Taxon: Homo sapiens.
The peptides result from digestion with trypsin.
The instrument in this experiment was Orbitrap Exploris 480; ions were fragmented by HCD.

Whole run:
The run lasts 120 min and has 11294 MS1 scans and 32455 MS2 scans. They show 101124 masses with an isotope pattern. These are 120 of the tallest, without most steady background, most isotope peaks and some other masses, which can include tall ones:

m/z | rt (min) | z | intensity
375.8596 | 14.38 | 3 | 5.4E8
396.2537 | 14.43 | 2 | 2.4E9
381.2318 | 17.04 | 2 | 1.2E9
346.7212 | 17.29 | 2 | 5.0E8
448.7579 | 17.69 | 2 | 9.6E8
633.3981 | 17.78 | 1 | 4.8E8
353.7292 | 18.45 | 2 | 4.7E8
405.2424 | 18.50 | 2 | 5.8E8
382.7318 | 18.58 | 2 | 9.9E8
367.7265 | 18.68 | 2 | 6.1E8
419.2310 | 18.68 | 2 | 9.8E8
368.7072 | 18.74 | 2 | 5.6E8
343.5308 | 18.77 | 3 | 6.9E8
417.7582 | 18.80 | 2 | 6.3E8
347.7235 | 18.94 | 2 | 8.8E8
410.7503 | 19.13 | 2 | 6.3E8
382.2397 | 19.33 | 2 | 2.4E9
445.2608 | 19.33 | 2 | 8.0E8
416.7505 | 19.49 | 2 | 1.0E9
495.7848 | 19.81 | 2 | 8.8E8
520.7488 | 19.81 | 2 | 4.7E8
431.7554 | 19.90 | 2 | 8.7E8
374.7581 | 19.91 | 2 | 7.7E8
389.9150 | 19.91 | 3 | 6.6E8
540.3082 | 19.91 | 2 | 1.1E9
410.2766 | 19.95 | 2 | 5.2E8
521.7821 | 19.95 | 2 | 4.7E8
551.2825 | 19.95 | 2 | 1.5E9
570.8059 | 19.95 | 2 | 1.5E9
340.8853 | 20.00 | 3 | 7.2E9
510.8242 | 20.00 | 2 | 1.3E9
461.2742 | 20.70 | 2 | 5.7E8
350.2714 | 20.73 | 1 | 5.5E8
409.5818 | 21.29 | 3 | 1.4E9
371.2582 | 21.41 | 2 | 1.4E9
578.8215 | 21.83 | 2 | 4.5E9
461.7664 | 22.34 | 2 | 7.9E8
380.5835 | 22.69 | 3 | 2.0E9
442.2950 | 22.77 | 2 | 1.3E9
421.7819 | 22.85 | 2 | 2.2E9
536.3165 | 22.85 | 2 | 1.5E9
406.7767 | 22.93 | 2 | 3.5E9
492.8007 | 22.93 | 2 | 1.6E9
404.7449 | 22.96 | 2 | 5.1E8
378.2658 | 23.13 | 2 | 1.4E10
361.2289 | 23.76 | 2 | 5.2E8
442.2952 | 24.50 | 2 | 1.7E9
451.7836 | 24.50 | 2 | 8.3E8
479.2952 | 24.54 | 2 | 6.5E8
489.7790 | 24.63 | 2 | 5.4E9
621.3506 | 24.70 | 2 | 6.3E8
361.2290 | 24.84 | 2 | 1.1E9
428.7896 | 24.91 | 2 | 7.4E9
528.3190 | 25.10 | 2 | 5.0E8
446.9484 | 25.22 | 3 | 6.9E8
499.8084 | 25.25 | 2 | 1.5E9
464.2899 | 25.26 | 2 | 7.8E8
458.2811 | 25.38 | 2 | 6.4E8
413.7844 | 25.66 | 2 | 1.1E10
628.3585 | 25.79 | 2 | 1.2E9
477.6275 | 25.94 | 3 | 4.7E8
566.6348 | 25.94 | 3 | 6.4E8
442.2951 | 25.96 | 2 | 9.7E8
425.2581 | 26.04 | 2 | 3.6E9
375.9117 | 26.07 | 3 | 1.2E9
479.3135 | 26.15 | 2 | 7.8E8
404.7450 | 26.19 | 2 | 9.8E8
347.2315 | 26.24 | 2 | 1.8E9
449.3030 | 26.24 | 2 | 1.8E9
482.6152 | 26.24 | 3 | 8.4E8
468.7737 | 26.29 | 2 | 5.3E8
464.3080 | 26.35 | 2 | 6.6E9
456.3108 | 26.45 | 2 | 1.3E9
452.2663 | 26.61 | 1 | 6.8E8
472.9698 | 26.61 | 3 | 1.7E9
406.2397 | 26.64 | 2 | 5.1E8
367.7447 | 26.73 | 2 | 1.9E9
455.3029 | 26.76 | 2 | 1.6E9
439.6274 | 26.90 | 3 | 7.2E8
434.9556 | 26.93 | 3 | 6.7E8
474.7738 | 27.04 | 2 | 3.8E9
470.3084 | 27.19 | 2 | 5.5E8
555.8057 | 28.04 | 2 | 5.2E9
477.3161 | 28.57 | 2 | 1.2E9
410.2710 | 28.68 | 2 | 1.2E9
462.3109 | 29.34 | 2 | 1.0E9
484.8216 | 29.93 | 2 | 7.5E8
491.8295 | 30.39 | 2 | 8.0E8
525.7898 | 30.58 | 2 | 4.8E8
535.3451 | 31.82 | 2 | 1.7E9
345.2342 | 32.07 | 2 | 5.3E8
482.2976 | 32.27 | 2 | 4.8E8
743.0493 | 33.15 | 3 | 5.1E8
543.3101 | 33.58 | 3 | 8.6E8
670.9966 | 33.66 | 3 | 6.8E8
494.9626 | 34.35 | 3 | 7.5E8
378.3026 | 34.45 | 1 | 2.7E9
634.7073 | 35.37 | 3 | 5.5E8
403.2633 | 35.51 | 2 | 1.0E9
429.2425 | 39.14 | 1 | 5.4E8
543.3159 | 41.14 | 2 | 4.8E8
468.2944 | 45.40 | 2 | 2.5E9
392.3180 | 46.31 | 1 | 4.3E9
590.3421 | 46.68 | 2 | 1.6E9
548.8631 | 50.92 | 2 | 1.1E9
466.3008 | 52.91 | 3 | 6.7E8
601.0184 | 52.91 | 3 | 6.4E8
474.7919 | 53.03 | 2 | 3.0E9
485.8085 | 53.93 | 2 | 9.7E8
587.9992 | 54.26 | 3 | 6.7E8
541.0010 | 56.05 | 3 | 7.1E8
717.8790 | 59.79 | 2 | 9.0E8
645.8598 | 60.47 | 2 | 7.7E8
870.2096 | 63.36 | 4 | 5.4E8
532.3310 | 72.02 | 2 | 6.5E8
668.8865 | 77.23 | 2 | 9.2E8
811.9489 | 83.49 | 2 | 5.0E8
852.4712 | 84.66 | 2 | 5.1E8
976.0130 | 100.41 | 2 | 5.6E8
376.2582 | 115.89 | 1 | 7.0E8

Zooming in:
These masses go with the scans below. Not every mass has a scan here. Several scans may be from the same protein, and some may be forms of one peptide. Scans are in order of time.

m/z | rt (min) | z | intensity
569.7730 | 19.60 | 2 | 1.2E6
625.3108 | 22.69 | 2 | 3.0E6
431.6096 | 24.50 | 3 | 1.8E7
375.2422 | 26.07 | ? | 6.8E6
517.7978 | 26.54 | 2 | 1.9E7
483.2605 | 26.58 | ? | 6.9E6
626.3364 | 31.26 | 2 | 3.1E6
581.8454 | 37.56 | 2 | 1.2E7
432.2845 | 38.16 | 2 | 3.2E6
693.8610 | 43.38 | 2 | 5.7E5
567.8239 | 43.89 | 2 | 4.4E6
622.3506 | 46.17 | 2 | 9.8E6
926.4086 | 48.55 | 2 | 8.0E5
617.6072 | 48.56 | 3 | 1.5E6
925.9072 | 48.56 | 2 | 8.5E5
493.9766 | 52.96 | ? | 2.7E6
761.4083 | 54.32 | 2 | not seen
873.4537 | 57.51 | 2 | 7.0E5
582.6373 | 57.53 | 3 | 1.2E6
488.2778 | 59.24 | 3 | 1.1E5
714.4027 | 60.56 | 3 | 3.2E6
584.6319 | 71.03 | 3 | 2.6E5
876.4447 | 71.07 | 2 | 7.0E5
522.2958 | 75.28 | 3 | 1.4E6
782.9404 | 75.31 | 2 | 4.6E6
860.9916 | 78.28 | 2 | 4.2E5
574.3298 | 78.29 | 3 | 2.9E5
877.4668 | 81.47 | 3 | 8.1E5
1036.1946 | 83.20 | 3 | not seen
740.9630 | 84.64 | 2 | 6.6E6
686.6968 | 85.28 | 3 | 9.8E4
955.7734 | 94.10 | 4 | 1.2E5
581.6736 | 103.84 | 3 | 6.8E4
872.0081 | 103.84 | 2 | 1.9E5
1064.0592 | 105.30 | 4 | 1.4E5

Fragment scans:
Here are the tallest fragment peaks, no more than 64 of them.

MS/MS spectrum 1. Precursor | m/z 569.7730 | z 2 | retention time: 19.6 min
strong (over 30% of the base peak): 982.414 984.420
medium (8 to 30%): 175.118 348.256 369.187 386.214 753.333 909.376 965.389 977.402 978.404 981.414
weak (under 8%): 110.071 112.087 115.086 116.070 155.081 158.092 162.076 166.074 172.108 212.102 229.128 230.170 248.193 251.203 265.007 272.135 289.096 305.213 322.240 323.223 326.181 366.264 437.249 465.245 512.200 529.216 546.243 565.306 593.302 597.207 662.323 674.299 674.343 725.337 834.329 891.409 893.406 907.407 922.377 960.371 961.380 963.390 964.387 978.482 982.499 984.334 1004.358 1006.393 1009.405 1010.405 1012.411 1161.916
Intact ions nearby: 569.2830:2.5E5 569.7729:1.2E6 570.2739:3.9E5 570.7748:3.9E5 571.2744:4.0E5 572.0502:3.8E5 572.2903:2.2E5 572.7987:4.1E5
Assigned peaks:
y1 +R: 175.12
y4 +PGG: 386.21
y5 +C[+57.0215]: 546.24
y6 +Q: 674.30
b1 +[+304.2071]-C[+57.0215]: 465.25
b2 +Q: 593.30
b3 +C[+57.0215]: 753.33
b5 +PG: 907.41
y1-NH3: 158.09
y3-NH3: 272.14
y4-NH3: 369.19
y5-NH3: 529.22
a1: 437.25
a2: 565.31
a3: 725.34
int. PGG: 212.10
immonium R-NH3: 112.09
cleaved tag: 305.21
Rank 1: [+304.2071]-C[+57.0215]QC[+57.0215]PGGR [95%]

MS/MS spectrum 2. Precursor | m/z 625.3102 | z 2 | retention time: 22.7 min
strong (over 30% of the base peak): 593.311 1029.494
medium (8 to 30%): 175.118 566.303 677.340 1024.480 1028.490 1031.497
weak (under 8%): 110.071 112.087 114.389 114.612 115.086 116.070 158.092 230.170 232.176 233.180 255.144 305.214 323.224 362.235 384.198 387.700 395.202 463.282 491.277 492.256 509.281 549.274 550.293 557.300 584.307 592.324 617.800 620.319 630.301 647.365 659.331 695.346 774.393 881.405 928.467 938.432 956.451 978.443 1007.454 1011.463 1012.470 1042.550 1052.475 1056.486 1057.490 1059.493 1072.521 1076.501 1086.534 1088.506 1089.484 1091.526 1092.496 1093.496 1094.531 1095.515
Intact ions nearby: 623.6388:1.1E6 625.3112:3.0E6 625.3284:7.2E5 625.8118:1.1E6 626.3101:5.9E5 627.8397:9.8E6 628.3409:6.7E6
Assigned peaks:
y1 +R: 175.12
y6: 630.30
b1 +[+304.2071]-G: 362.24
b2 +E: 491.28
b3 +E: 620.32
b4 +G: 677.34
b5 +P: 774.39
b7 +PG: 928.47
y1-NH3: 158.09
y5-CH4SO: 509.28
y6-CH4SO: 566.30
y7-CH4SO: 695.35
b4-H2O: 659.33
b8-H2O: 1057.49
a2: 463.28
a3: 592.32
prec-CH4SO^2: 593.31
immonium R-NH3: 112.09
cleaved tag: 305.21
Rank 1: [+304.2071]-GEEGPPGM[+15.9949]R [99%]

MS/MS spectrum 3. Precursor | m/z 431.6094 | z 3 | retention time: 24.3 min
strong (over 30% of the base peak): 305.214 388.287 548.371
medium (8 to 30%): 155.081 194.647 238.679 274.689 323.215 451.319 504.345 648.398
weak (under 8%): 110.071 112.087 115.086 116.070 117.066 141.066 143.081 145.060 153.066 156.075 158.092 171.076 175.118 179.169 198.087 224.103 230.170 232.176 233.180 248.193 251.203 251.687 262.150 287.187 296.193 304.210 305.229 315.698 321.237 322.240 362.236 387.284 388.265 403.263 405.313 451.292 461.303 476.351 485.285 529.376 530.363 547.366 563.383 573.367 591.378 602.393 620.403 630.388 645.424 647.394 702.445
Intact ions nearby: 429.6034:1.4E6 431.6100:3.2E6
Assigned peaks:
y1 +K[+304.2071]: 451.32
y2 +P: 548.37
y2^2: 274.69
y3 +P: 645.42
y3^2: 323.22
y4 +G: 702.45
b2 +K[+304.2071]A: 504.35
b3 +S: 591.38
b3^2: 296.19
b4 +G: 648.40
y2-H2O: 530.36
b3-H2O: 573.37
b3-H2O^2: 287.19
b4-H2O: 630.39
b4-H2O^2: 315.70
a1: 405.31
a2: 476.35
a3: 563.38
a4: 620.40
int. SG-CO: 117.07
int. SG: 145.06
int. GP: 155.08
cleaved tag: 305.21
Rank 1: K[+304.2071]ASGPPK[+304.2071] [60%]; else [+304.2071]-KASGPPK[+304.2071] [10%]
Positional isomers that this scan does not fully resolve.

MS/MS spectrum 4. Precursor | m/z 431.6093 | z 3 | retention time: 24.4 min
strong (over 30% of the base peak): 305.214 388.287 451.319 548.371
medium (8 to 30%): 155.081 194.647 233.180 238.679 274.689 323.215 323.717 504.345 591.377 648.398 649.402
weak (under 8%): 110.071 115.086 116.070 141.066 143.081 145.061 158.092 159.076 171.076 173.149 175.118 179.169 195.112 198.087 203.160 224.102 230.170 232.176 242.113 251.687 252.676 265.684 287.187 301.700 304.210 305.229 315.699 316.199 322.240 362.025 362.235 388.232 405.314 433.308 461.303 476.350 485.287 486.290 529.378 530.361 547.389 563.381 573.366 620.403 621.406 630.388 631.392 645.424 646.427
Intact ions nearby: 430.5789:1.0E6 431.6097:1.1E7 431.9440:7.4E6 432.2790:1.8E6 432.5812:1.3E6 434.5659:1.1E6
Assigned peaks:
y1 +K[+304.2071]: 451.32
y2 +P: 548.37
y2^2: 274.69
y3 +P: 645.42
y3^2: 323.22
b2 +K[+304.2071]A: 504.35
b2^2: 252.68
b3 +S: 591.38
b4 +G: 648.40
y1-H2O: 433.31
y2-H2O: 530.36
b3-H2O: 573.37
b3-H2O^2: 287.19
b4-H2O: 630.39
b4-H2O^2: 315.70
a1: 405.31
a2: 476.35
a3: 563.38
a4: 620.40
int. AS-H2O: 141.07
int. SG: 145.06
int. GP: 155.08
int. AS: 159.08
int. PP: 195.11
int. SGP-H2O: 224.10
int. SGP: 242.11
cleaved tag: 305.21
Rank 1: K[+304.2071]ASGPPK[+304.2071] [50%]; else [+304.2071]-KASGPPK[+304.2071] [10%]
Positional isomers that this scan does not fully resolve.

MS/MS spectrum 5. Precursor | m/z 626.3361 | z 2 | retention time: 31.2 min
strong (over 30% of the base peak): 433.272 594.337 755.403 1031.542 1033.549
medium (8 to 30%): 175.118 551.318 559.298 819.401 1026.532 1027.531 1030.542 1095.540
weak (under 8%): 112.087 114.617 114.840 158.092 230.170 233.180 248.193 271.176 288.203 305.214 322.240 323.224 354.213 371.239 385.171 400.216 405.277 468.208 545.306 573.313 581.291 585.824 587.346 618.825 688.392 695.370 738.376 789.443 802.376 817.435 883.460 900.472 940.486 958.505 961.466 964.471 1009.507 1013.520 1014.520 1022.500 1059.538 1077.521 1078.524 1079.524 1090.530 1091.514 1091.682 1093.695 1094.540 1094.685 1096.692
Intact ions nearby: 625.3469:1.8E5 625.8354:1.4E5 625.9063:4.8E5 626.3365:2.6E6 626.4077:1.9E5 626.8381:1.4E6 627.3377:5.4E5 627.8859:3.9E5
Assigned peaks:
y1 +R: 175.12
y2 +L: 288.20
y7: 819.40
b1 +[+304.2071]-Q: 433.27
b3 +PG: 587.35
b4 +T: 688.39
b5 +E: 817.44
b6 +M[+15.9949]: 964.47
y1-NH3: 158.09
y2-NH3: 271.18
y3-CH4SO: 371.24
y7-CH4SO: 755.40
y7-NH3: 802.38
b6-CH4SO: 900.47
b7-H2O: 1059.54
a1: 405.28
a5: 789.44
prec-CH4SO^2: 594.34
immonium R-NH3: 112.09
cleaved tag: 305.21
Rank 1: [+304.2071]-QPGTEM[+15.9949]LR [99%]

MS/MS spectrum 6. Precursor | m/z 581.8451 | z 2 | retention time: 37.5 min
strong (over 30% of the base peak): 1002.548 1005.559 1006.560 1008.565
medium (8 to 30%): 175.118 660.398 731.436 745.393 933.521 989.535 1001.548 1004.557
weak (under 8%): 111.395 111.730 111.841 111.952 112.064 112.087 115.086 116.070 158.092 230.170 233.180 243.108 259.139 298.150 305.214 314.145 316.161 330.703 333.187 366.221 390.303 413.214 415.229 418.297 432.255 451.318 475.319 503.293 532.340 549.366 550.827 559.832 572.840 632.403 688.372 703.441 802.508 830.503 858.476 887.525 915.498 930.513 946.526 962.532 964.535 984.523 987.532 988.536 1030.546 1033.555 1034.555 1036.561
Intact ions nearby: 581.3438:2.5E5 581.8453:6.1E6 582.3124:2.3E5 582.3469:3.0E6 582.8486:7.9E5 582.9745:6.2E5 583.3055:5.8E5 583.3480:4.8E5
Assigned peaks:
y1 +R: 175.12
y3 +GT: 333.19
y4 +V: 432.26
y5 +A: 503.29
y7 +GQ: 688.37
y8 +G: 745.39
b1 +[+304.2071]-L: 418.30
b2 +G: 475.32
b3 +G: 532.34
b4 +Q: 660.40
b5 +A: 731.44
b6 +V: 830.50
b7 +G: 887.53
y1-NH3: 158.09
y2-NH3: 259.14
y3-NH3: 316.16
y4-NH3: 415.23
a1: 390.30
a4: 632.40
a5: 703.44
a6: 802.51
prec-H2O^2: 572.84
int. GGQ: 243.11
int. GGQA: 314.15
immonium R-NH3: 112.09
cleaved tag: 305.21
Rank 1: [+304.2071]-LGGQAVGTR [99%]

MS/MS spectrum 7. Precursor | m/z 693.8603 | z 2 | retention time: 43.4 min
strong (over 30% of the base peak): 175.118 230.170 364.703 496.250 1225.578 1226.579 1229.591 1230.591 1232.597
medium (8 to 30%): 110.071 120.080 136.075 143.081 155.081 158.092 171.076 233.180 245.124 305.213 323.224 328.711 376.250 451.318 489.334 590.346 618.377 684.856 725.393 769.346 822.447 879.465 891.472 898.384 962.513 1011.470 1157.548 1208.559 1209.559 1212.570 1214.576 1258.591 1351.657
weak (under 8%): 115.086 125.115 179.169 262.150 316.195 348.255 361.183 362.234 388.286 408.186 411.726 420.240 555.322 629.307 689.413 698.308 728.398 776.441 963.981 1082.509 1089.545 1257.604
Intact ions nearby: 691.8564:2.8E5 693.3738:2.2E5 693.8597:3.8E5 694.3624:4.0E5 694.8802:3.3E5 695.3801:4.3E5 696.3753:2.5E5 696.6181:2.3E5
Assigned peaks:
y1 +R: 175.12
y2 +S: 262.15
y4 +AY: 496.25
y6 +SN[+0.9840]: 698.31
y7 +A: 769.35
y8 +E: 898.38
y9 +I: 1011.47
b1 +[+304.2071]-A: 376.25
b2 +I: 489.33
b3 +E: 618.38
b4 +A: 689.41
b5 +S: 776.44
b6 +N[+0.9840]: 891.47
b7 +A: 962.51
y1-NH3: 158.09
y2-NH3: 245.12
y3-NH3: 408.19
a1: 348.26
prec-H2O^2: 684.86
immonium Y: 136.08
cleaved tag: 305.21
Rank 1: [+304.2071]-AIEASN[+0.9840]AYSR [99%]

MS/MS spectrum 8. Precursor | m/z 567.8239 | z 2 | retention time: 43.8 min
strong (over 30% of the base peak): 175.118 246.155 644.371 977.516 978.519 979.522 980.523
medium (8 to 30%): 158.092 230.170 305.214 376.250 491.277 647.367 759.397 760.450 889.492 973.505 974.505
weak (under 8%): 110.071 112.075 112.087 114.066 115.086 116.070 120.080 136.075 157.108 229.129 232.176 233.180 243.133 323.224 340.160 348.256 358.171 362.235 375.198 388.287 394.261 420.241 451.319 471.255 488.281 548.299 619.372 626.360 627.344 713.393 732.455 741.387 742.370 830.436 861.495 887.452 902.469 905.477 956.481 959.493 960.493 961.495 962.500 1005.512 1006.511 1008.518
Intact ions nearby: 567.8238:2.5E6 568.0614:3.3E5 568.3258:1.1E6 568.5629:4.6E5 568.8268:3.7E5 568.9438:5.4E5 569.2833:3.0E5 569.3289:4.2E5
Assigned peaks:
y1 +R: 175.12
y2 +A: 246.16
y3 +E: 375.20
y4 +L: 488.28
y6 +GV: 644.37
y7 +N[+0.9840]: 759.40
b1 +[+304.2071]-A: 376.25
b2 +N[+0.9840]: 491.28
b3 +G: 548.30
b4 +V: 647.37
b5 +L: 760.45
b6 +E: 889.49
y1-H2O: 157.11
y1-NH3: 158.09
y2-NH3: 229.13
y3-NH3: 358.17
y4-NH3: 471.26
y6-H2O: 626.36
y6-NH3: 627.34
y7-H2O: 741.39
y7-NH3: 742.37
a1: 348.26
a4: 619.37
a5: 732.46
a6: 861.50
int. LE: 243.13
immonium R-NH3: 112.09
cleaved tag: 305.21
Rank 1: [+304.2071]-AN[+0.9840]GVLEAR [99%]

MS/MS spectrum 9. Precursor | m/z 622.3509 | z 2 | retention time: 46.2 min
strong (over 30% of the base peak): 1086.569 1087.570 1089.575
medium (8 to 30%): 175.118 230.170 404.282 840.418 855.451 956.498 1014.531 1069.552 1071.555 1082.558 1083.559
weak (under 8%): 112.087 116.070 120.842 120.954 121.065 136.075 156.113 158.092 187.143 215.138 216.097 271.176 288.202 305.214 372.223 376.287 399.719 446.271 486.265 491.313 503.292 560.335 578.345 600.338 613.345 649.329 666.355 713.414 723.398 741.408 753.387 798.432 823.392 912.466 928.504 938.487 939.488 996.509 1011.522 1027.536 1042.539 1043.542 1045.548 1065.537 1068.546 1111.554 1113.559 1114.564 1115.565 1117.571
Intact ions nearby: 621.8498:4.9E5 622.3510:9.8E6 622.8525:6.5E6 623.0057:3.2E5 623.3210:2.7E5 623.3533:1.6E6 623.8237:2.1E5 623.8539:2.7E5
Assigned peaks:
y1 +R: 175.12
y2 +L: 288.20
y4 +GT: 446.27
y5 +G: 503.29
y6 +Y: 666.36
y7 +S: 753.39
y8 +S: 840.42
b1 +[+304.2071]-V: 404.28
b2 +S: 491.31
b3 +S: 578.35
b4 +Y: 741.41
b5 +G: 798.43
b6 +G: 855.45
b7 +T: 956.50
y1-NH3: 158.09
y2-NH3: 271.18
y3-NH3: 372.22
y5-NH3: 486.27
y6-NH3: 649.33
y8-NH3: 823.39
b3-H2O: 560.34
b4-H2O: 723.40
b7-H2O: 938.49
a1: 376.29
a4: 713.41
a7: 928.50
prec-H2O^2: 613.35
int. GGT: 216.10
immonium R-NH3: 112.09
immonium Y: 136.08
cleaved tag: 305.21
b7-H2O iso1: 939.49
Rank 1: [+304.2071]-VSSYGGTLR [99%]

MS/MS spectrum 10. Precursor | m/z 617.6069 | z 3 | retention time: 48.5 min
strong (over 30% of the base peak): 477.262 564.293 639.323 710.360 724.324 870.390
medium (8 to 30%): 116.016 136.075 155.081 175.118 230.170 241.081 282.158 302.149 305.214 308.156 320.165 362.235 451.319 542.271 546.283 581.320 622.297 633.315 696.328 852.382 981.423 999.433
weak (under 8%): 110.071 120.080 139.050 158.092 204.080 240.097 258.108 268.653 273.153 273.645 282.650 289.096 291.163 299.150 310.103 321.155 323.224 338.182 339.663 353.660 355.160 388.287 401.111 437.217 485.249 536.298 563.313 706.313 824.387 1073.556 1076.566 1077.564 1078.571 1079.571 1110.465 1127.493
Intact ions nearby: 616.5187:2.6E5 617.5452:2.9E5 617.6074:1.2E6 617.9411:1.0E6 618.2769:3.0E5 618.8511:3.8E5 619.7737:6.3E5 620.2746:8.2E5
Assigned peaks:
y1 +R: 175.12
y2 +Y: 338.18
y3 +F: 485.25
y4 +G: 542.27
y5 +P: 639.32
y5^2: 320.17
y6 +A: 710.36
y7 +C[+57.0215]: 870.39
y8 +E: 999.43
y9 +Q: 1127.49
b1 +[+304.2071]-G: 362.24
b2 +D: 477.26
b3 +S: 564.29
b4 +C[+57.0215]: 724.32
b5 +Q: 852.38
b6 +E: 981.42
y1-NH3: 158.09
y2-NH3: 321.16
y5-NH3: 622.30
y9-NH3: 1110.47
b3-H2O: 546.28
b4-H2O: 706.31
a3: 536.30
a4: 696.33
a5: 824.39
int. PG: 155.08
int. QE-H2O: 240.10
int. QE: 258.11
int. C[+57.0215]Q: 289.10
int. PGF: 302.15
immonium F: 120.08
immonium Y: 136.08
cleaved tag: 305.21
Rank 1: [+304.2071]-GDSC[+57.0215]QEC[+57.0215]APGFYR [99%]

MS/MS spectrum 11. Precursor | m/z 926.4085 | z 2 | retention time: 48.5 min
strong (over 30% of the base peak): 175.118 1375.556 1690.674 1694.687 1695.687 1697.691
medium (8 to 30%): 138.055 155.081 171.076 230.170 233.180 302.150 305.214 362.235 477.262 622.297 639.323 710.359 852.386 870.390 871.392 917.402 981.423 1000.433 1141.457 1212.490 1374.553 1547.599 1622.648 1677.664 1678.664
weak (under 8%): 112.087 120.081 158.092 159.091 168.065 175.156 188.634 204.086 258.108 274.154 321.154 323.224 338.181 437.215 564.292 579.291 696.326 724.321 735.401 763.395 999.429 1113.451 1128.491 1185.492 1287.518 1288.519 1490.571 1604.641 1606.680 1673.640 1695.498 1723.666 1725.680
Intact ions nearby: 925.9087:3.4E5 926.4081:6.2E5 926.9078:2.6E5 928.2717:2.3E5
Assigned peaks:
y1 +R: 175.12
y2 +Y: 338.18
y5 +PGF: 639.32
y6 +A: 710.36
y7 +C[+57.0215]: 870.39
y8 +E: 999.43
y10 +C[+57.0215]Q: 1287.52
y11 +S: 1374.55
b1 +[+304.2071]-G: 362.24
b2 +D: 477.26
b3 +S: 564.29
b4 +C[+57.0215]: 724.32
b5 +Q: 852.39
b6 +E: 981.42
b7 +C[+57.0215]: 1141.46
b8 +A: 1212.49
y1-NH3: 158.09
y2-NH3: 321.15
y5-NH3: 622.30
a4: 696.33
prec-NH3^2: 917.40
int. PGF: 302.15
immonium R-NH3: 112.09
immonium F: 120.08
cleaved tag: 305.21
y7 iso1: 871.39
y8 iso1: 1000.43
y10 iso1: 1288.52
y11 iso1: 1375.56
Rank 1: [+304.2071]-GDSC[+57.0215]QEC[+57.0215]APGFYR picked at isotope +1 [99%]

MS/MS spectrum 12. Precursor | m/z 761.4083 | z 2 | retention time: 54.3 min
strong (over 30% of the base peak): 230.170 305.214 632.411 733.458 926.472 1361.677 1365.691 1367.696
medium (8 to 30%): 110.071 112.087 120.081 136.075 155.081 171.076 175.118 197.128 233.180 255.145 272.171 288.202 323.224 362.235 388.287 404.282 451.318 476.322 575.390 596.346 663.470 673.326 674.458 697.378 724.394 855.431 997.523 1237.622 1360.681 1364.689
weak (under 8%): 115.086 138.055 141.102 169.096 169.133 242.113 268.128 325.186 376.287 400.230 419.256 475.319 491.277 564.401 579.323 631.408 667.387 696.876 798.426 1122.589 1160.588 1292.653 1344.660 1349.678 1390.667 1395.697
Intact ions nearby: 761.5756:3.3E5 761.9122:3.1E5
Assigned peaks:
y1 +R: 175.12
y2 +P: 272.17
y3 +Q: 400.23
y6 +APV: 667.39
y7 +M: 798.43
y9 +AQ: 997.52
y10 +Y: 1160.59
b1 +[+304.2071]-G: 362.24
b4 +YAQ: 724.39
b5 +M: 855.43
b6 +A: 926.47
b8 +PV: 1122.59
y2-NH3: 255.15
y5-NH3: 579.32
int. PVQ: 325.19
immonium R-NH3: 112.09
immonium Y: 136.08
cleaved tag: 305.21
Rank 1: [+304.2071]-GYAQMAPVQPR [99%]

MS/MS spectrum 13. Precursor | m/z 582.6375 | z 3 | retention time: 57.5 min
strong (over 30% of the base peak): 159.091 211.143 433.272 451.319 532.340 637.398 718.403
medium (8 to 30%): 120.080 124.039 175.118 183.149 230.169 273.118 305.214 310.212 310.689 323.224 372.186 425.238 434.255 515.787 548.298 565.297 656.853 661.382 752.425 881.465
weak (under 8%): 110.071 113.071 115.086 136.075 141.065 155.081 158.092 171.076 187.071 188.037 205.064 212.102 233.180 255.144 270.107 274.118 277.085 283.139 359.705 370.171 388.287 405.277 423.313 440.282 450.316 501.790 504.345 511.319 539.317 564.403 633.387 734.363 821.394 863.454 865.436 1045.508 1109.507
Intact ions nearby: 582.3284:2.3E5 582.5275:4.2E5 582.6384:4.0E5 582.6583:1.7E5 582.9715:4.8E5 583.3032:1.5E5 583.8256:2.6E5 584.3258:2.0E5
Assigned peaks:
y1 +K[+304.2071]: 451.32
y2 +W: 637.40
y3 +D: 752.43
y4 +E: 881.47
b1 +[+304.2071]-Q: 433.27
b2 +V: 532.34
b3 +E: 661.38
b4 +G: 718.40
b5 +M[+15.9949]: 865.44
b7 +ED: 1109.51
y2-NH3^2: 310.69
y4-H2O: 863.45
b7-CH4SO: 1045.51
a1: 405.28
a2: 504.35
a3: 633.39
int. EG: 187.07
int. GM[+15.9949]: 205.06
int. M[+15.9949]E: 277.09
immonium W: 159.09
cleaved tag: 305.21
Rank 1: [+304.2071]-QVEGM[+15.9949]EDWK[+304.2071] [99%]

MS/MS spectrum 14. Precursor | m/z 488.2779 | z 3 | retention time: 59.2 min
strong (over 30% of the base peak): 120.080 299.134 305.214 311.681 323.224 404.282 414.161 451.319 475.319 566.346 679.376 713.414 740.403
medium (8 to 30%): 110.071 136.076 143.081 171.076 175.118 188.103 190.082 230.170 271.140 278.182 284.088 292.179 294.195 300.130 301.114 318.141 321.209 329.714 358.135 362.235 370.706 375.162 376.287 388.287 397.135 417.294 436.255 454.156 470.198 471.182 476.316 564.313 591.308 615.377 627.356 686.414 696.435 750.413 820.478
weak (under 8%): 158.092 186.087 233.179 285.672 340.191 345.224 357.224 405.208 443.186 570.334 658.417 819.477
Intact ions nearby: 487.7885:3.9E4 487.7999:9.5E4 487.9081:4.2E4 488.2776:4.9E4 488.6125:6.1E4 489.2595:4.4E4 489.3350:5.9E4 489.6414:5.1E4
Assigned peaks:
y1 +K[+304.2071]: 451.32
y2 +D: 566.35
y3 +F: 713.41
b1 +[+304.2071]-V: 404.28
b2 +A: 475.32
b4 +M[+15.9949]G: 679.38
b5 +A: 750.41
b4-CH4SO: 615.38
b5-CH4SO: 686.41
a1: 376.29
immonium F: 120.08
cleaved tag: 305.21
Rank 1: [+304.2071]-VAM[+15.9949]GAFDK[+304.2071] [99%]

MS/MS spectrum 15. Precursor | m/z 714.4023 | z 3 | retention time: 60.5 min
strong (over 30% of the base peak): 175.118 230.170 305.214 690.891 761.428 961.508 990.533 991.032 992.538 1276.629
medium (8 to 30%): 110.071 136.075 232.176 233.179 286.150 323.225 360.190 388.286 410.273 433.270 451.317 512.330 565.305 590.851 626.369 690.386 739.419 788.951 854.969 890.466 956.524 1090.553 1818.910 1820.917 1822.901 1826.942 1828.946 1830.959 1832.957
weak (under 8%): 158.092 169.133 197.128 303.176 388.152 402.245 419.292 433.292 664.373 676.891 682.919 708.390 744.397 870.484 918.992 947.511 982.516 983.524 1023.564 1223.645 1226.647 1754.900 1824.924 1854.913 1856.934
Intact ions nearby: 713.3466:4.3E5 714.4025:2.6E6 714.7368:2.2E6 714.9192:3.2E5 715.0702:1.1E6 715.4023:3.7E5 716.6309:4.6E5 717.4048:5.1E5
Assigned peaks:
y1 +R: 175.12
y2 +Q: 303.18
y3 +V: 402.25
y4 +Y: 565.31
y5 +V: 664.37
y6 +P: 761.43
y7 +E: 890.47
y8 +A: 961.51
y9 +E: 1090.55
y10 +W: 1276.63
y11^2 +K[+304.2071]: 854.97
b1 +[+304.2071]-Q: 433.27
b2^2 +K[+304.2071]: 433.29
b4^2 +WE: 590.85
b5^2 +A: 626.37
b6^2 +E: 690.89
b7^2 +P: 739.42
b8^2 +V: 788.95
b9^2 +Y: 870.48
y1-NH3: 158.09
y2-NH3: 286.15
y6-NH3: 744.40
int. PV-CO: 169.13
int. PV: 197.13
int. PVY: 360.19
immonium Y: 136.08
cleaved tag: 305.21
Rank 1: [+304.2071]-QK[+304.2071]WEAEPVYVQR [99%]

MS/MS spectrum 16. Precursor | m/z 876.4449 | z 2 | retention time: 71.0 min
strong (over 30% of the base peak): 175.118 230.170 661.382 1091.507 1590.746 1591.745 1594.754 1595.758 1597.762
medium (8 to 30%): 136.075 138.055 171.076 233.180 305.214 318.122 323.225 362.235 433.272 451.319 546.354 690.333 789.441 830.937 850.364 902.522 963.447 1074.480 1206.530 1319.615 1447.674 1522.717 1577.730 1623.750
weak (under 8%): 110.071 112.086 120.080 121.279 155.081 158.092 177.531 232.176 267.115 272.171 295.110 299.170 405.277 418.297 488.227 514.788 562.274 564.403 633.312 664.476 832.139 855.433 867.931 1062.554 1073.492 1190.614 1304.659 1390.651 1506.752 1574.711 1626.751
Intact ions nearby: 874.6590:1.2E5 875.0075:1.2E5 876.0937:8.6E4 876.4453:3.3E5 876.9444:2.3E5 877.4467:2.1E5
Assigned peaks:
y1 +R: 175.12
y5: 562.27
y6 +A: 633.31
y7 +G: 690.33
y8 +C[+57.0215]: 850.36
y9 +L: 963.45
y10 +Q: 1091.51
y11 +D: 1206.53
y12 +L: 1319.62
y13 +A: 1390.65
b1 +[+304.2071]-G: 362.24
b2 +A: 433.27
b3 +L: 546.35
b4 +D: 661.38
b5 +Q: 789.44
b6 +L: 902.52
b7 +C[+57.0215]: 1062.55
b9 +GA: 1190.61
b11 +GG: 1304.66
y1-NH3: 158.09
y2-NH3: 318.12
y4-NH3: 488.23
y10-NH3: 1074.48
a2: 405.28
prec-NH3^2: 867.93
int. AGGL: 299.17
immonium R-NH3: 112.09
cleaved tag: 305.21
Rank 1: [+304.2071]-GALDQLC[+57.0215]GAGGLC[+57.0215]R [99%]

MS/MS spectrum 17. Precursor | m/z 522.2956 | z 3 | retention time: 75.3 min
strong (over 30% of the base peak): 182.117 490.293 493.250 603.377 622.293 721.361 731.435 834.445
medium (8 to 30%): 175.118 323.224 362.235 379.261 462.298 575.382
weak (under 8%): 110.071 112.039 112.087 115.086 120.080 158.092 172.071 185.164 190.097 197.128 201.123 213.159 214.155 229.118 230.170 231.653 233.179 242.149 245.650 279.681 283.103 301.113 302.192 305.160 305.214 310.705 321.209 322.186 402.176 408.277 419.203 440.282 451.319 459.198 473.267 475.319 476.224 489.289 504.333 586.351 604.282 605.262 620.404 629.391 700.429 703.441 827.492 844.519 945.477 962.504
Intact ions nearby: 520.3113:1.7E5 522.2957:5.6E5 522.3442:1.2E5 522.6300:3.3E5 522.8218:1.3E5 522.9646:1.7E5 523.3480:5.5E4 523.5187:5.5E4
Assigned peaks:
y1 +R: 175.12
y2 +F: 322.19
y4 +GN: 493.25
y5 +E: 622.29
y6 +V: 721.36
y7 +L: 834.45
y8 +Q: 962.50
b1 +[+304.2071]-G: 362.24
b2 +Q: 490.29
b3 +L: 603.38
b4 +Q: 731.44
b5 +L: 844.52
y1-NH3: 158.09
y2-NH3: 305.16
y3-NH3: 419.20
y4-NH3: 476.22
y5-H2O: 604.28
y5-NH3: 605.26
y8-NH3: 945.48
b2-NH3: 473.27
b3-NH3: 586.35
b5-NH3: 827.49
a2: 462.30
a3: 575.38
a4: 703.44
int. GN: 172.07
int. LV-CO: 185.16
int. VE-CO: 201.12
int. LV: 213.16
int. QL-CO: 214.16
int. VE: 229.12
int. QL: 242.15
int. EGN-H2O: 283.10
int. EGN: 301.11
immonium R-NH3: 112.09
immonium F: 120.08
cleaved tag: 305.21
Rank 1: [+304.2071]-GQLQLVEGNFR [99%]

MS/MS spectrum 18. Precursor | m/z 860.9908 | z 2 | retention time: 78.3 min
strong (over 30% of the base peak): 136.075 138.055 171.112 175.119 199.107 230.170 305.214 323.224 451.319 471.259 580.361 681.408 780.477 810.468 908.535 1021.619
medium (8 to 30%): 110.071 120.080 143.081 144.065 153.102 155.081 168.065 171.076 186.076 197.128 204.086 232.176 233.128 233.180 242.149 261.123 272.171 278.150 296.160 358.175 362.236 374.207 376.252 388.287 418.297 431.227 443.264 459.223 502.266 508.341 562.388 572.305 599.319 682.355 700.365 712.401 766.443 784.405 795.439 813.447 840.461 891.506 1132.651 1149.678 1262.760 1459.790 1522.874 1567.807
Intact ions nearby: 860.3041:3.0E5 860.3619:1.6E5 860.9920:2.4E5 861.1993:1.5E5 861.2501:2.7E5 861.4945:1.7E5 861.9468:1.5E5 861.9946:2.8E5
Assigned peaks:
y1 +K[+304.2071]: 451.32
y2 +E: 580.36
y3 +T: 681.41
y4 +V: 780.48
y5 +Q: 908.54
y6 +L: 1021.62
y7 +Q: 1149.68
y8 +L: 1262.76
y10 +PY: 1522.87
y11^2 +P: 810.47
b2 +TP: 199.11
b3 +P: 296.16
b4 +Y: 459.22
b5 +L: 572.31
b6 +Q: 700.37
b7 +L: 813.45
y5-NH3: 891.51
y7-NH3: 1132.65
b3-H2O: 278.15
b6-H2O: 682.36
b7-H2O: 795.44
a2: 171.11
a4: 431.23
int. PY-CO: 233.13
int. LQ: 242.15
int. PY: 261.12
int. PPY: 358.18
int. PYL: 374.21
int. PPYL: 471.26
int. PYLQ: 502.27
int. PPYLQ: 599.32
int. PPYLQL: 712.40
immonium Y: 136.08
cleaved tag: 305.21
Rank 1: TPPYLQLQVTEK[+304.2071] [99%]

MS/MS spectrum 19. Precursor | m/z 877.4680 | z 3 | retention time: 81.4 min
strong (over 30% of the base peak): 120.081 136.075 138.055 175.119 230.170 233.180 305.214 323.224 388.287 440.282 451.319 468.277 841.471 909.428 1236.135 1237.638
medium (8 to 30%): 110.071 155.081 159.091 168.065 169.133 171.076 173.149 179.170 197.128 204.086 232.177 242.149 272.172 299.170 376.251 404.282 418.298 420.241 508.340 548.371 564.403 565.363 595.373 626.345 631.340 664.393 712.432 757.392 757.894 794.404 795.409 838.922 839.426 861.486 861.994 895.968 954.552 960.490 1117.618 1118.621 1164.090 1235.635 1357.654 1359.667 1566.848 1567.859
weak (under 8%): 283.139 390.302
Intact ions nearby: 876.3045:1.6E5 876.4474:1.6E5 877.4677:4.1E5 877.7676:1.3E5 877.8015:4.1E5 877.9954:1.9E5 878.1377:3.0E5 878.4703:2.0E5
Assigned peaks:
y1 +K[+304.2071]: 451.32
y2 +N: 565.36
y3 +F: 712.43
y4 +E: 841.47
y5 +I: 954.55
y6 +Y: 1117.62
y9^2 +GK[+304.2071]D: 861.49
b1 +[+304.2071]-Y: 468.28
b2 +Y: 631.34
b3 +Y: 794.40
b4 +D: 909.43
b7^2 +GK[+304.2071]D: 757.39
b8^2 +Y: 838.92
a1: 440.28
immonium F: 120.08
immonium Y: 136.08
cleaved tag: 305.21
b7^2 iso1: 757.89
b8^2 iso1: 839.43
y9^2 iso1: 861.99
y6 iso1: 1118.62
Rank 1: [+304.2071]-YYYDGK[+304.2071]DYIEFNK[+304.2071] [99%]

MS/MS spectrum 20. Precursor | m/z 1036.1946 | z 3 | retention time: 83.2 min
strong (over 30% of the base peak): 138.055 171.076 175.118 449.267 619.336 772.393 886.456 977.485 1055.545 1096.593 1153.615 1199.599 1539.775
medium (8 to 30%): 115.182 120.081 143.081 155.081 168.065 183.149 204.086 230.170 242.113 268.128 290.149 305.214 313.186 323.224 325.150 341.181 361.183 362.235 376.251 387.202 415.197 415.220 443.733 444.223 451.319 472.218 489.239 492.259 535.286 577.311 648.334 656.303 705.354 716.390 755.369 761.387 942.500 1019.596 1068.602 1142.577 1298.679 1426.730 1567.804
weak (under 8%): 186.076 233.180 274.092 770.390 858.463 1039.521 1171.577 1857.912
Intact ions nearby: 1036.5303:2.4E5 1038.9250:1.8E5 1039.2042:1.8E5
Assigned peaks:
y1 +R: 175.12
y3 +GE: 361.18
y4 +Q: 489.24
y7 +P[+15.9949]GL: 772.39
y9 +GL: 942.50
y10 +P[+15.9949]: 1055.55
y11 +S: 1142.58
y12 +G: 1199.60
y15 +GAV: 1426.73
y16 +P[+15.9949]: 1539.78
y16^2: 770.39
y20^2: 977.49
b1 +[+304.2071]-G: 362.24
b2 +S: 449.27
b4 +P[+15.9949]G: 619.34
b5 +P: 716.39
b7 +P[+15.9949]G: 886.46
b9 +PI: 1096.59
b10 +G: 1153.62
b14: 1567.80
y4-NH3: 472.22
y7-NH3: 755.37
y15-NH3^2: 705.35
y16-H2O^2: 761.39
a7: 858.46
a9: 1068.60
int. P[+15.9949]G-CO: 143.08
int. GP: 155.08
int. P[+15.9949]G: 171.08
int. P[+15.9949]GA: 242.11
int. P[+15.9949]GP: 268.13
int. GPP[+15.9949]G: 325.15
int. P[+15.9949]GAV: 341.18
int. PP[+15.9949]GF: 415.20
int. PP[+15.9949]GPIG: 535.29
immonium F: 120.08
cleaved tag: 305.21
Rank 1: [+304.2071]-GSP[+15.9949]GPP[+15.9949]GPIGPP[+15.9949]GFP[+15.9949]GAVGSP[+15.9949]GLP[+15.9949]GLQGER [70%]

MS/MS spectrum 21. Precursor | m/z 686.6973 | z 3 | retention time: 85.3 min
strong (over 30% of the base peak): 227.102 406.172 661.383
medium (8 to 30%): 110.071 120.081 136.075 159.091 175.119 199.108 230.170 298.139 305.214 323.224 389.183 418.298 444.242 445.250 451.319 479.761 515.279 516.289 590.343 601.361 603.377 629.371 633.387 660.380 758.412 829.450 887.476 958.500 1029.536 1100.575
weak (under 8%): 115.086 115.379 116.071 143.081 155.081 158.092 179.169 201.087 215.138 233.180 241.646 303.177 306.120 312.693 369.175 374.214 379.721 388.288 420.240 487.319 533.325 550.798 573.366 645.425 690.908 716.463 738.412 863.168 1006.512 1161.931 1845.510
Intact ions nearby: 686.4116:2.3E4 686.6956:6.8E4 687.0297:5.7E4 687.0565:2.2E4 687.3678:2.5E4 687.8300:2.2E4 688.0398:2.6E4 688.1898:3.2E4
Assigned peaks:
y1 +R: 175.12
y2 +Q: 303.18
y3 +A: 374.21
y4 +A: 445.25
y5 +A: 516.29
y6 +L: 629.37
y7 +E: 758.41
y8 +A: 829.45
b1 +[+304.2071]-D: 420.24
b2 +L: 533.33
b3 +G: 590.34
b4 +A: 661.38
b6 +PQ[+0.9840]: 887.48
b9 +AAA: 1100.58
y1-NH3: 158.09
a4: 633.39
prec^2: 1029.54
int. AA-CO: 115.09
int. AA: 143.08
int. PQ[+0.9840]-CO: 199.11
int. Q[+0.9840]A: 201.09
int. PQ[+0.9840]: 227.10
int. APQ[+0.9840]: 298.14
int. APQ[+0.9840]A: 369.18
cleaved tag: 305.21
Rank 1: [+304.2071]-DLGAPQ[+0.9840]AAAEAELAAAQR [99%]

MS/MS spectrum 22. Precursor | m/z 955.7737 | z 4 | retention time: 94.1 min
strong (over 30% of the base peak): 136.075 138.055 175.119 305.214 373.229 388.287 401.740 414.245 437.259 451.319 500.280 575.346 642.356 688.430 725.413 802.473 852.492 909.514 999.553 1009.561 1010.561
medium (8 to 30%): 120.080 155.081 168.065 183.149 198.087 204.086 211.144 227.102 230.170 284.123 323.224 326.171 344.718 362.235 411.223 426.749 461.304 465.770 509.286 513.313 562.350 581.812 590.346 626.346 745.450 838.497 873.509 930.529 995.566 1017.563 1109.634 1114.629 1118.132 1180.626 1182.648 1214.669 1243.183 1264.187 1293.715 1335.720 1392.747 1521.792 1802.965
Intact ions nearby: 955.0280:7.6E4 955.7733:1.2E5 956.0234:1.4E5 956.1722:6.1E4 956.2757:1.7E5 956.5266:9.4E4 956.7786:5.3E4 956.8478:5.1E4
Assigned peaks:
y1 +R: 175.12
y4 +PAA: 414.25
y5 +V: 513.31
y6 +E: 642.36
y8 +PI: 852.49
y8^2: 426.75
y9 +G: 909.51
y10 +T: 1010.56
y11 +V: 1109.63
y13 +PQ[+0.9840]: 1335.72
y14 +G: 1392.75
y15 +E: 1521.79
y18 +PLA: 1802.97
y19^2 +K[+304.2071]: 1118.13
y20^2 +E: 1182.65
y21^2 +Y: 1264.19
b1 +[+304.2071]-G: 362.24
b2 +V: 461.30
b3 +N: 575.35
b4 +I: 688.43
b5 +G: 745.45
b6 +G: 802.47
b7 +A: 873.51
b8 +G: 930.53
b9 +S: 1017.56
b10 +Y: 1180.63
b11 +I: 1293.72
b14^2 +YEK[+304.2071]: 1009.56
b16^2 +PL: 1114.63
b18^2 +AE: 1214.67
b19^2 +G: 1243.18
b9-H2O: 999.55
int. GP: 155.08
int. PL-CO: 183.15
int. PL: 211.14
int. PQ[+0.9840]: 227.10
int. EGP: 284.12
int. PQ[+0.9840]V: 326.17
int. PLAE: 411.22
int. EK[+304.2071]: 562.35
int. YEK[+304.2071]: 725.41
int. IYEK[+304.2071]: 838.50
immonium Y: 136.08
cleaved tag: 305.21
Rank 1: [+304.2071]-GVNIGGAGSYIYEK[+304.2071]PLAEGPQ[+0.9840]VTGPIEVPAAR [98%]

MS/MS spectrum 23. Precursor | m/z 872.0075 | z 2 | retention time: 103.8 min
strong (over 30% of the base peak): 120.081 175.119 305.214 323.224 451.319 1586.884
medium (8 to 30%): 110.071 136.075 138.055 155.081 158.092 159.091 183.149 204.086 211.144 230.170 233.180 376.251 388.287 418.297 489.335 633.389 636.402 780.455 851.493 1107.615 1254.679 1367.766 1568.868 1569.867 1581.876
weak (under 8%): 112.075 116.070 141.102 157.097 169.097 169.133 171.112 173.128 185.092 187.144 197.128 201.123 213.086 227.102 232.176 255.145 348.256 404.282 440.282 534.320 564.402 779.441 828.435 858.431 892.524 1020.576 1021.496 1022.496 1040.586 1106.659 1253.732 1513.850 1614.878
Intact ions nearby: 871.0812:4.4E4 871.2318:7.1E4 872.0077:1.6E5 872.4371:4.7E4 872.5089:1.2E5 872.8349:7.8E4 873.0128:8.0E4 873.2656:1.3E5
Assigned peaks:
y1 +R: 175.12
y7: 779.44
y8 +I: 892.52
y9 +Q: 1020.58
y10 +S: 1107.62
y11 +F: 1254.68
y12 +L: 1367.77
b1 +[+304.2071]-A: 376.25
b2 +L: 489.34
b3 +F: 636.40
b5 +SQ: 851.49
y1-NH3: 158.09
a1: 348.26
immonium F: 120.08
cleaved tag: 305.21
Rank 1: [+304.2071]-ALFSQISSAVFLR [99%]

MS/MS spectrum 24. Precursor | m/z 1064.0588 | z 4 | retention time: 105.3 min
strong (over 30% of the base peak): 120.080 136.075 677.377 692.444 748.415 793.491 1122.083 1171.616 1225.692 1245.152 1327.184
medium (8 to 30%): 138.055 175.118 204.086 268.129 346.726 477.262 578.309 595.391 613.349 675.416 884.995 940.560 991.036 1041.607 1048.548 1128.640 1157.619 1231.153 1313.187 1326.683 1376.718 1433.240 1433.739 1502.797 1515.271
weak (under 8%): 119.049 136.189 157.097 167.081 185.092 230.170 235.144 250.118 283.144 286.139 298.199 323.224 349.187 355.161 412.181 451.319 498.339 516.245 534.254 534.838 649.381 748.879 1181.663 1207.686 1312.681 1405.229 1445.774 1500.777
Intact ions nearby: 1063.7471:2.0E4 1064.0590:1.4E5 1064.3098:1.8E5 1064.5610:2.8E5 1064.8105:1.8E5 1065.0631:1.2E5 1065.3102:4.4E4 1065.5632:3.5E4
Assigned peaks:
y1 +R: 175.12
y4 +PLL: 498.34
y5 +P: 595.39
y5^2: 298.20
y6 +P: 692.44
y6^2: 346.73
y7 +T: 793.49
y8 +F: 940.56
y9 +T: 1041.61
y10 +S: 1128.64
y11 +P: 1225.69
y11^2: 613.35
y13 +GY: 1445.77
y14 +G: 1502.80
b2 +[+304.2071]-GD: 477.26
b3 +T: 578.31
b4 +V: 677.38
b5 +A: 748.42
b15^2: 885.00
b17^2 +PD: 991.04
b18^2 +D: 1048.55
b19^2 +F: 1122.08
b20^2 +V: 1171.62
b21^2 +F: 1245.15
b22^2 +Y: 1326.68
b25^2 +VGG: 1433.24
y6-NH3: 675.42
y11-H2O: 1207.69
a4: 649.38
int. VG: 157.10
int. PS-H2O: 167.08
int. PS: 185.09
int. PST-H2O: 268.13
int. PST: 286.14
int. PGAE: 355.16
int. PGAEG: 412.18
int. PSTFT: 534.25
immonium F: 120.08
immonium Y: 136.08
b22^2 iso1: 1327.18
b25^2 iso1: 1433.74
Rank 1: [+304.2071]-GDTVAPGAEGLLNLRPDDFVFYVGGYPSTFTPPPLLR [99%]

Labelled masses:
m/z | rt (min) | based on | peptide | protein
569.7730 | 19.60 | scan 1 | [+304.2071]-C[+57.0215]QC[+57.0215]PGGR | LAMA5
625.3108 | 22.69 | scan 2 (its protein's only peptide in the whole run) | [+304.2071]-GEEGPPGM[+15.9949]R | COL16A1 (rests on one peptide)
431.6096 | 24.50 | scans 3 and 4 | K[+304.2071]ASGPPK[+304.2071] (uncertain) | CRIP2, if the peptide is right
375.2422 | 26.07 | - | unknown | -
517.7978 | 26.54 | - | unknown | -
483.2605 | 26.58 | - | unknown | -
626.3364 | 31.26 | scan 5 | [+304.2071]-QPGTEM[+15.9949]LR | LAMA5
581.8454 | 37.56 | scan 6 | [+304.2071]-LGGQAVGTR | LAMA5
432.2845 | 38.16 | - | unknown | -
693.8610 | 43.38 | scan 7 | [+304.2071]-AIEASN[+0.9840]AYSR | LAMA5
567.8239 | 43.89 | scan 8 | [+304.2071]-AN[+0.9840]GVLEAR | SLC44A2
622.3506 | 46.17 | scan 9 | [+304.2071]-VSSYGGTLR | LAMA5
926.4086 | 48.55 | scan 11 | [+304.2071]-GDSC[+57.0215]QEC[+57.0215]APGFYR picked at isotope +1 | LAMA5
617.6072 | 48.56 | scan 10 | [+304.2071]-GDSC[+57.0215]QEC[+57.0215]APGFYR | LAMA5
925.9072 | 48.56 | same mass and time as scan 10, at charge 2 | [+304.2071]-GDSC[+57.0215]QEC[+57.0215]APGFYR | LAMA5
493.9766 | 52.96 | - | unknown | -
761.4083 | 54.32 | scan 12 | [+304.2071]-GYAQMAPVQPR | LAMA5
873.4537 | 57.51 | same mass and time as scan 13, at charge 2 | [+304.2071]-QVEGM[+15.9949]EDWK[+304.2071] | AZGP1
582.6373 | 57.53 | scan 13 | [+304.2071]-QVEGM[+15.9949]EDWK[+304.2071] | AZGP1
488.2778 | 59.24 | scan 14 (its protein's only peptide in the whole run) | [+304.2071]-VAM[+15.9949]GAFDK[+304.2071] | ACADM (rests on one peptide)
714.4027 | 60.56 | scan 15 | [+304.2071]-QK[+304.2071]WEAEPVYVQR | AZGP1
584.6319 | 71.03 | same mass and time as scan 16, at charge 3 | [+304.2071]-GALDQLC[+57.0215]GAGGLC[+57.0215]R | LAMA5
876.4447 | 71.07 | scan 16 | [+304.2071]-GALDQLC[+57.0215]GAGGLC[+57.0215]R | LAMA5
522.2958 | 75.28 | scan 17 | [+304.2071]-GQLQLVEGNFR | LAMA5
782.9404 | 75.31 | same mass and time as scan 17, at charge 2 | [+304.2071]-GQLQLVEGNFR | LAMA5
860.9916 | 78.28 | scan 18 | TPPYLQLQVTEK[+304.2071] | LAMA5
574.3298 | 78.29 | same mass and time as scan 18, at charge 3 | TPPYLQLQVTEK[+304.2071] | LAMA5
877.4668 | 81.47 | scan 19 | [+304.2071]-YYYDGK[+304.2071]DYIEFNK[+304.2071] | AZGP1
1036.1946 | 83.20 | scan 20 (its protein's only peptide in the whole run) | [+304.2071]-GSP[+15.9949]GPP[+15.9949]GPIGPP[+15.9949]GFP[+15.9949]GAVGSP[+15.9949]GLP[+15.9949]GLQGER (uncertain) | COL16A1, if the peptide is right (rests on one peptide)
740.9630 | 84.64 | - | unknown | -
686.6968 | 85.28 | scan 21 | [+304.2071]-DLGAPQ[+0.9840]AAAEAELAAAQR | LAMA5
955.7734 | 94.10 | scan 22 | [+304.2071]-GVNIGGAGSYIYEK[+304.2071]PLAEGPQ[+0.9840]VTGPIEVPAAR | CRIP2
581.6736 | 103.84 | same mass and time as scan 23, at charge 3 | [+304.2071]-ALFSQISSAVFLR | LAMA5
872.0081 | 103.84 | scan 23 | [+304.2071]-ALFSQISSAVFLR | LAMA5
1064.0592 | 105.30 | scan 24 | [+304.2071]-GDTVAPGAEGLLNLRPDDFVFYVGGYPSTFTPPPLLR | LAMA5

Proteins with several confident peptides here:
- Scans 1, 5, 6, 7, 9, 10, 11, 12, 16, 17, 18, 21, 23 and 24: 13 peptides of Laminin subunit alpha-5 (LAMA5, O15230). These scans cover residues 638-651, 905-915, 1668-1675, 1705-1713, 1760-1770, 1797-1809, 1839-1851, 2117-2123, 2250-2258, 2330-2347, 2518-2527, 2856-2892 and 3566-3577 of its 3695 residues.
- Scans 13, 15 and 19: 3 peptides of Zinc-alpha-2-glycoprotein (AZGP1, P25311). These scans cover residues 76-84, 137-149 and 166-177 of its 298 residues.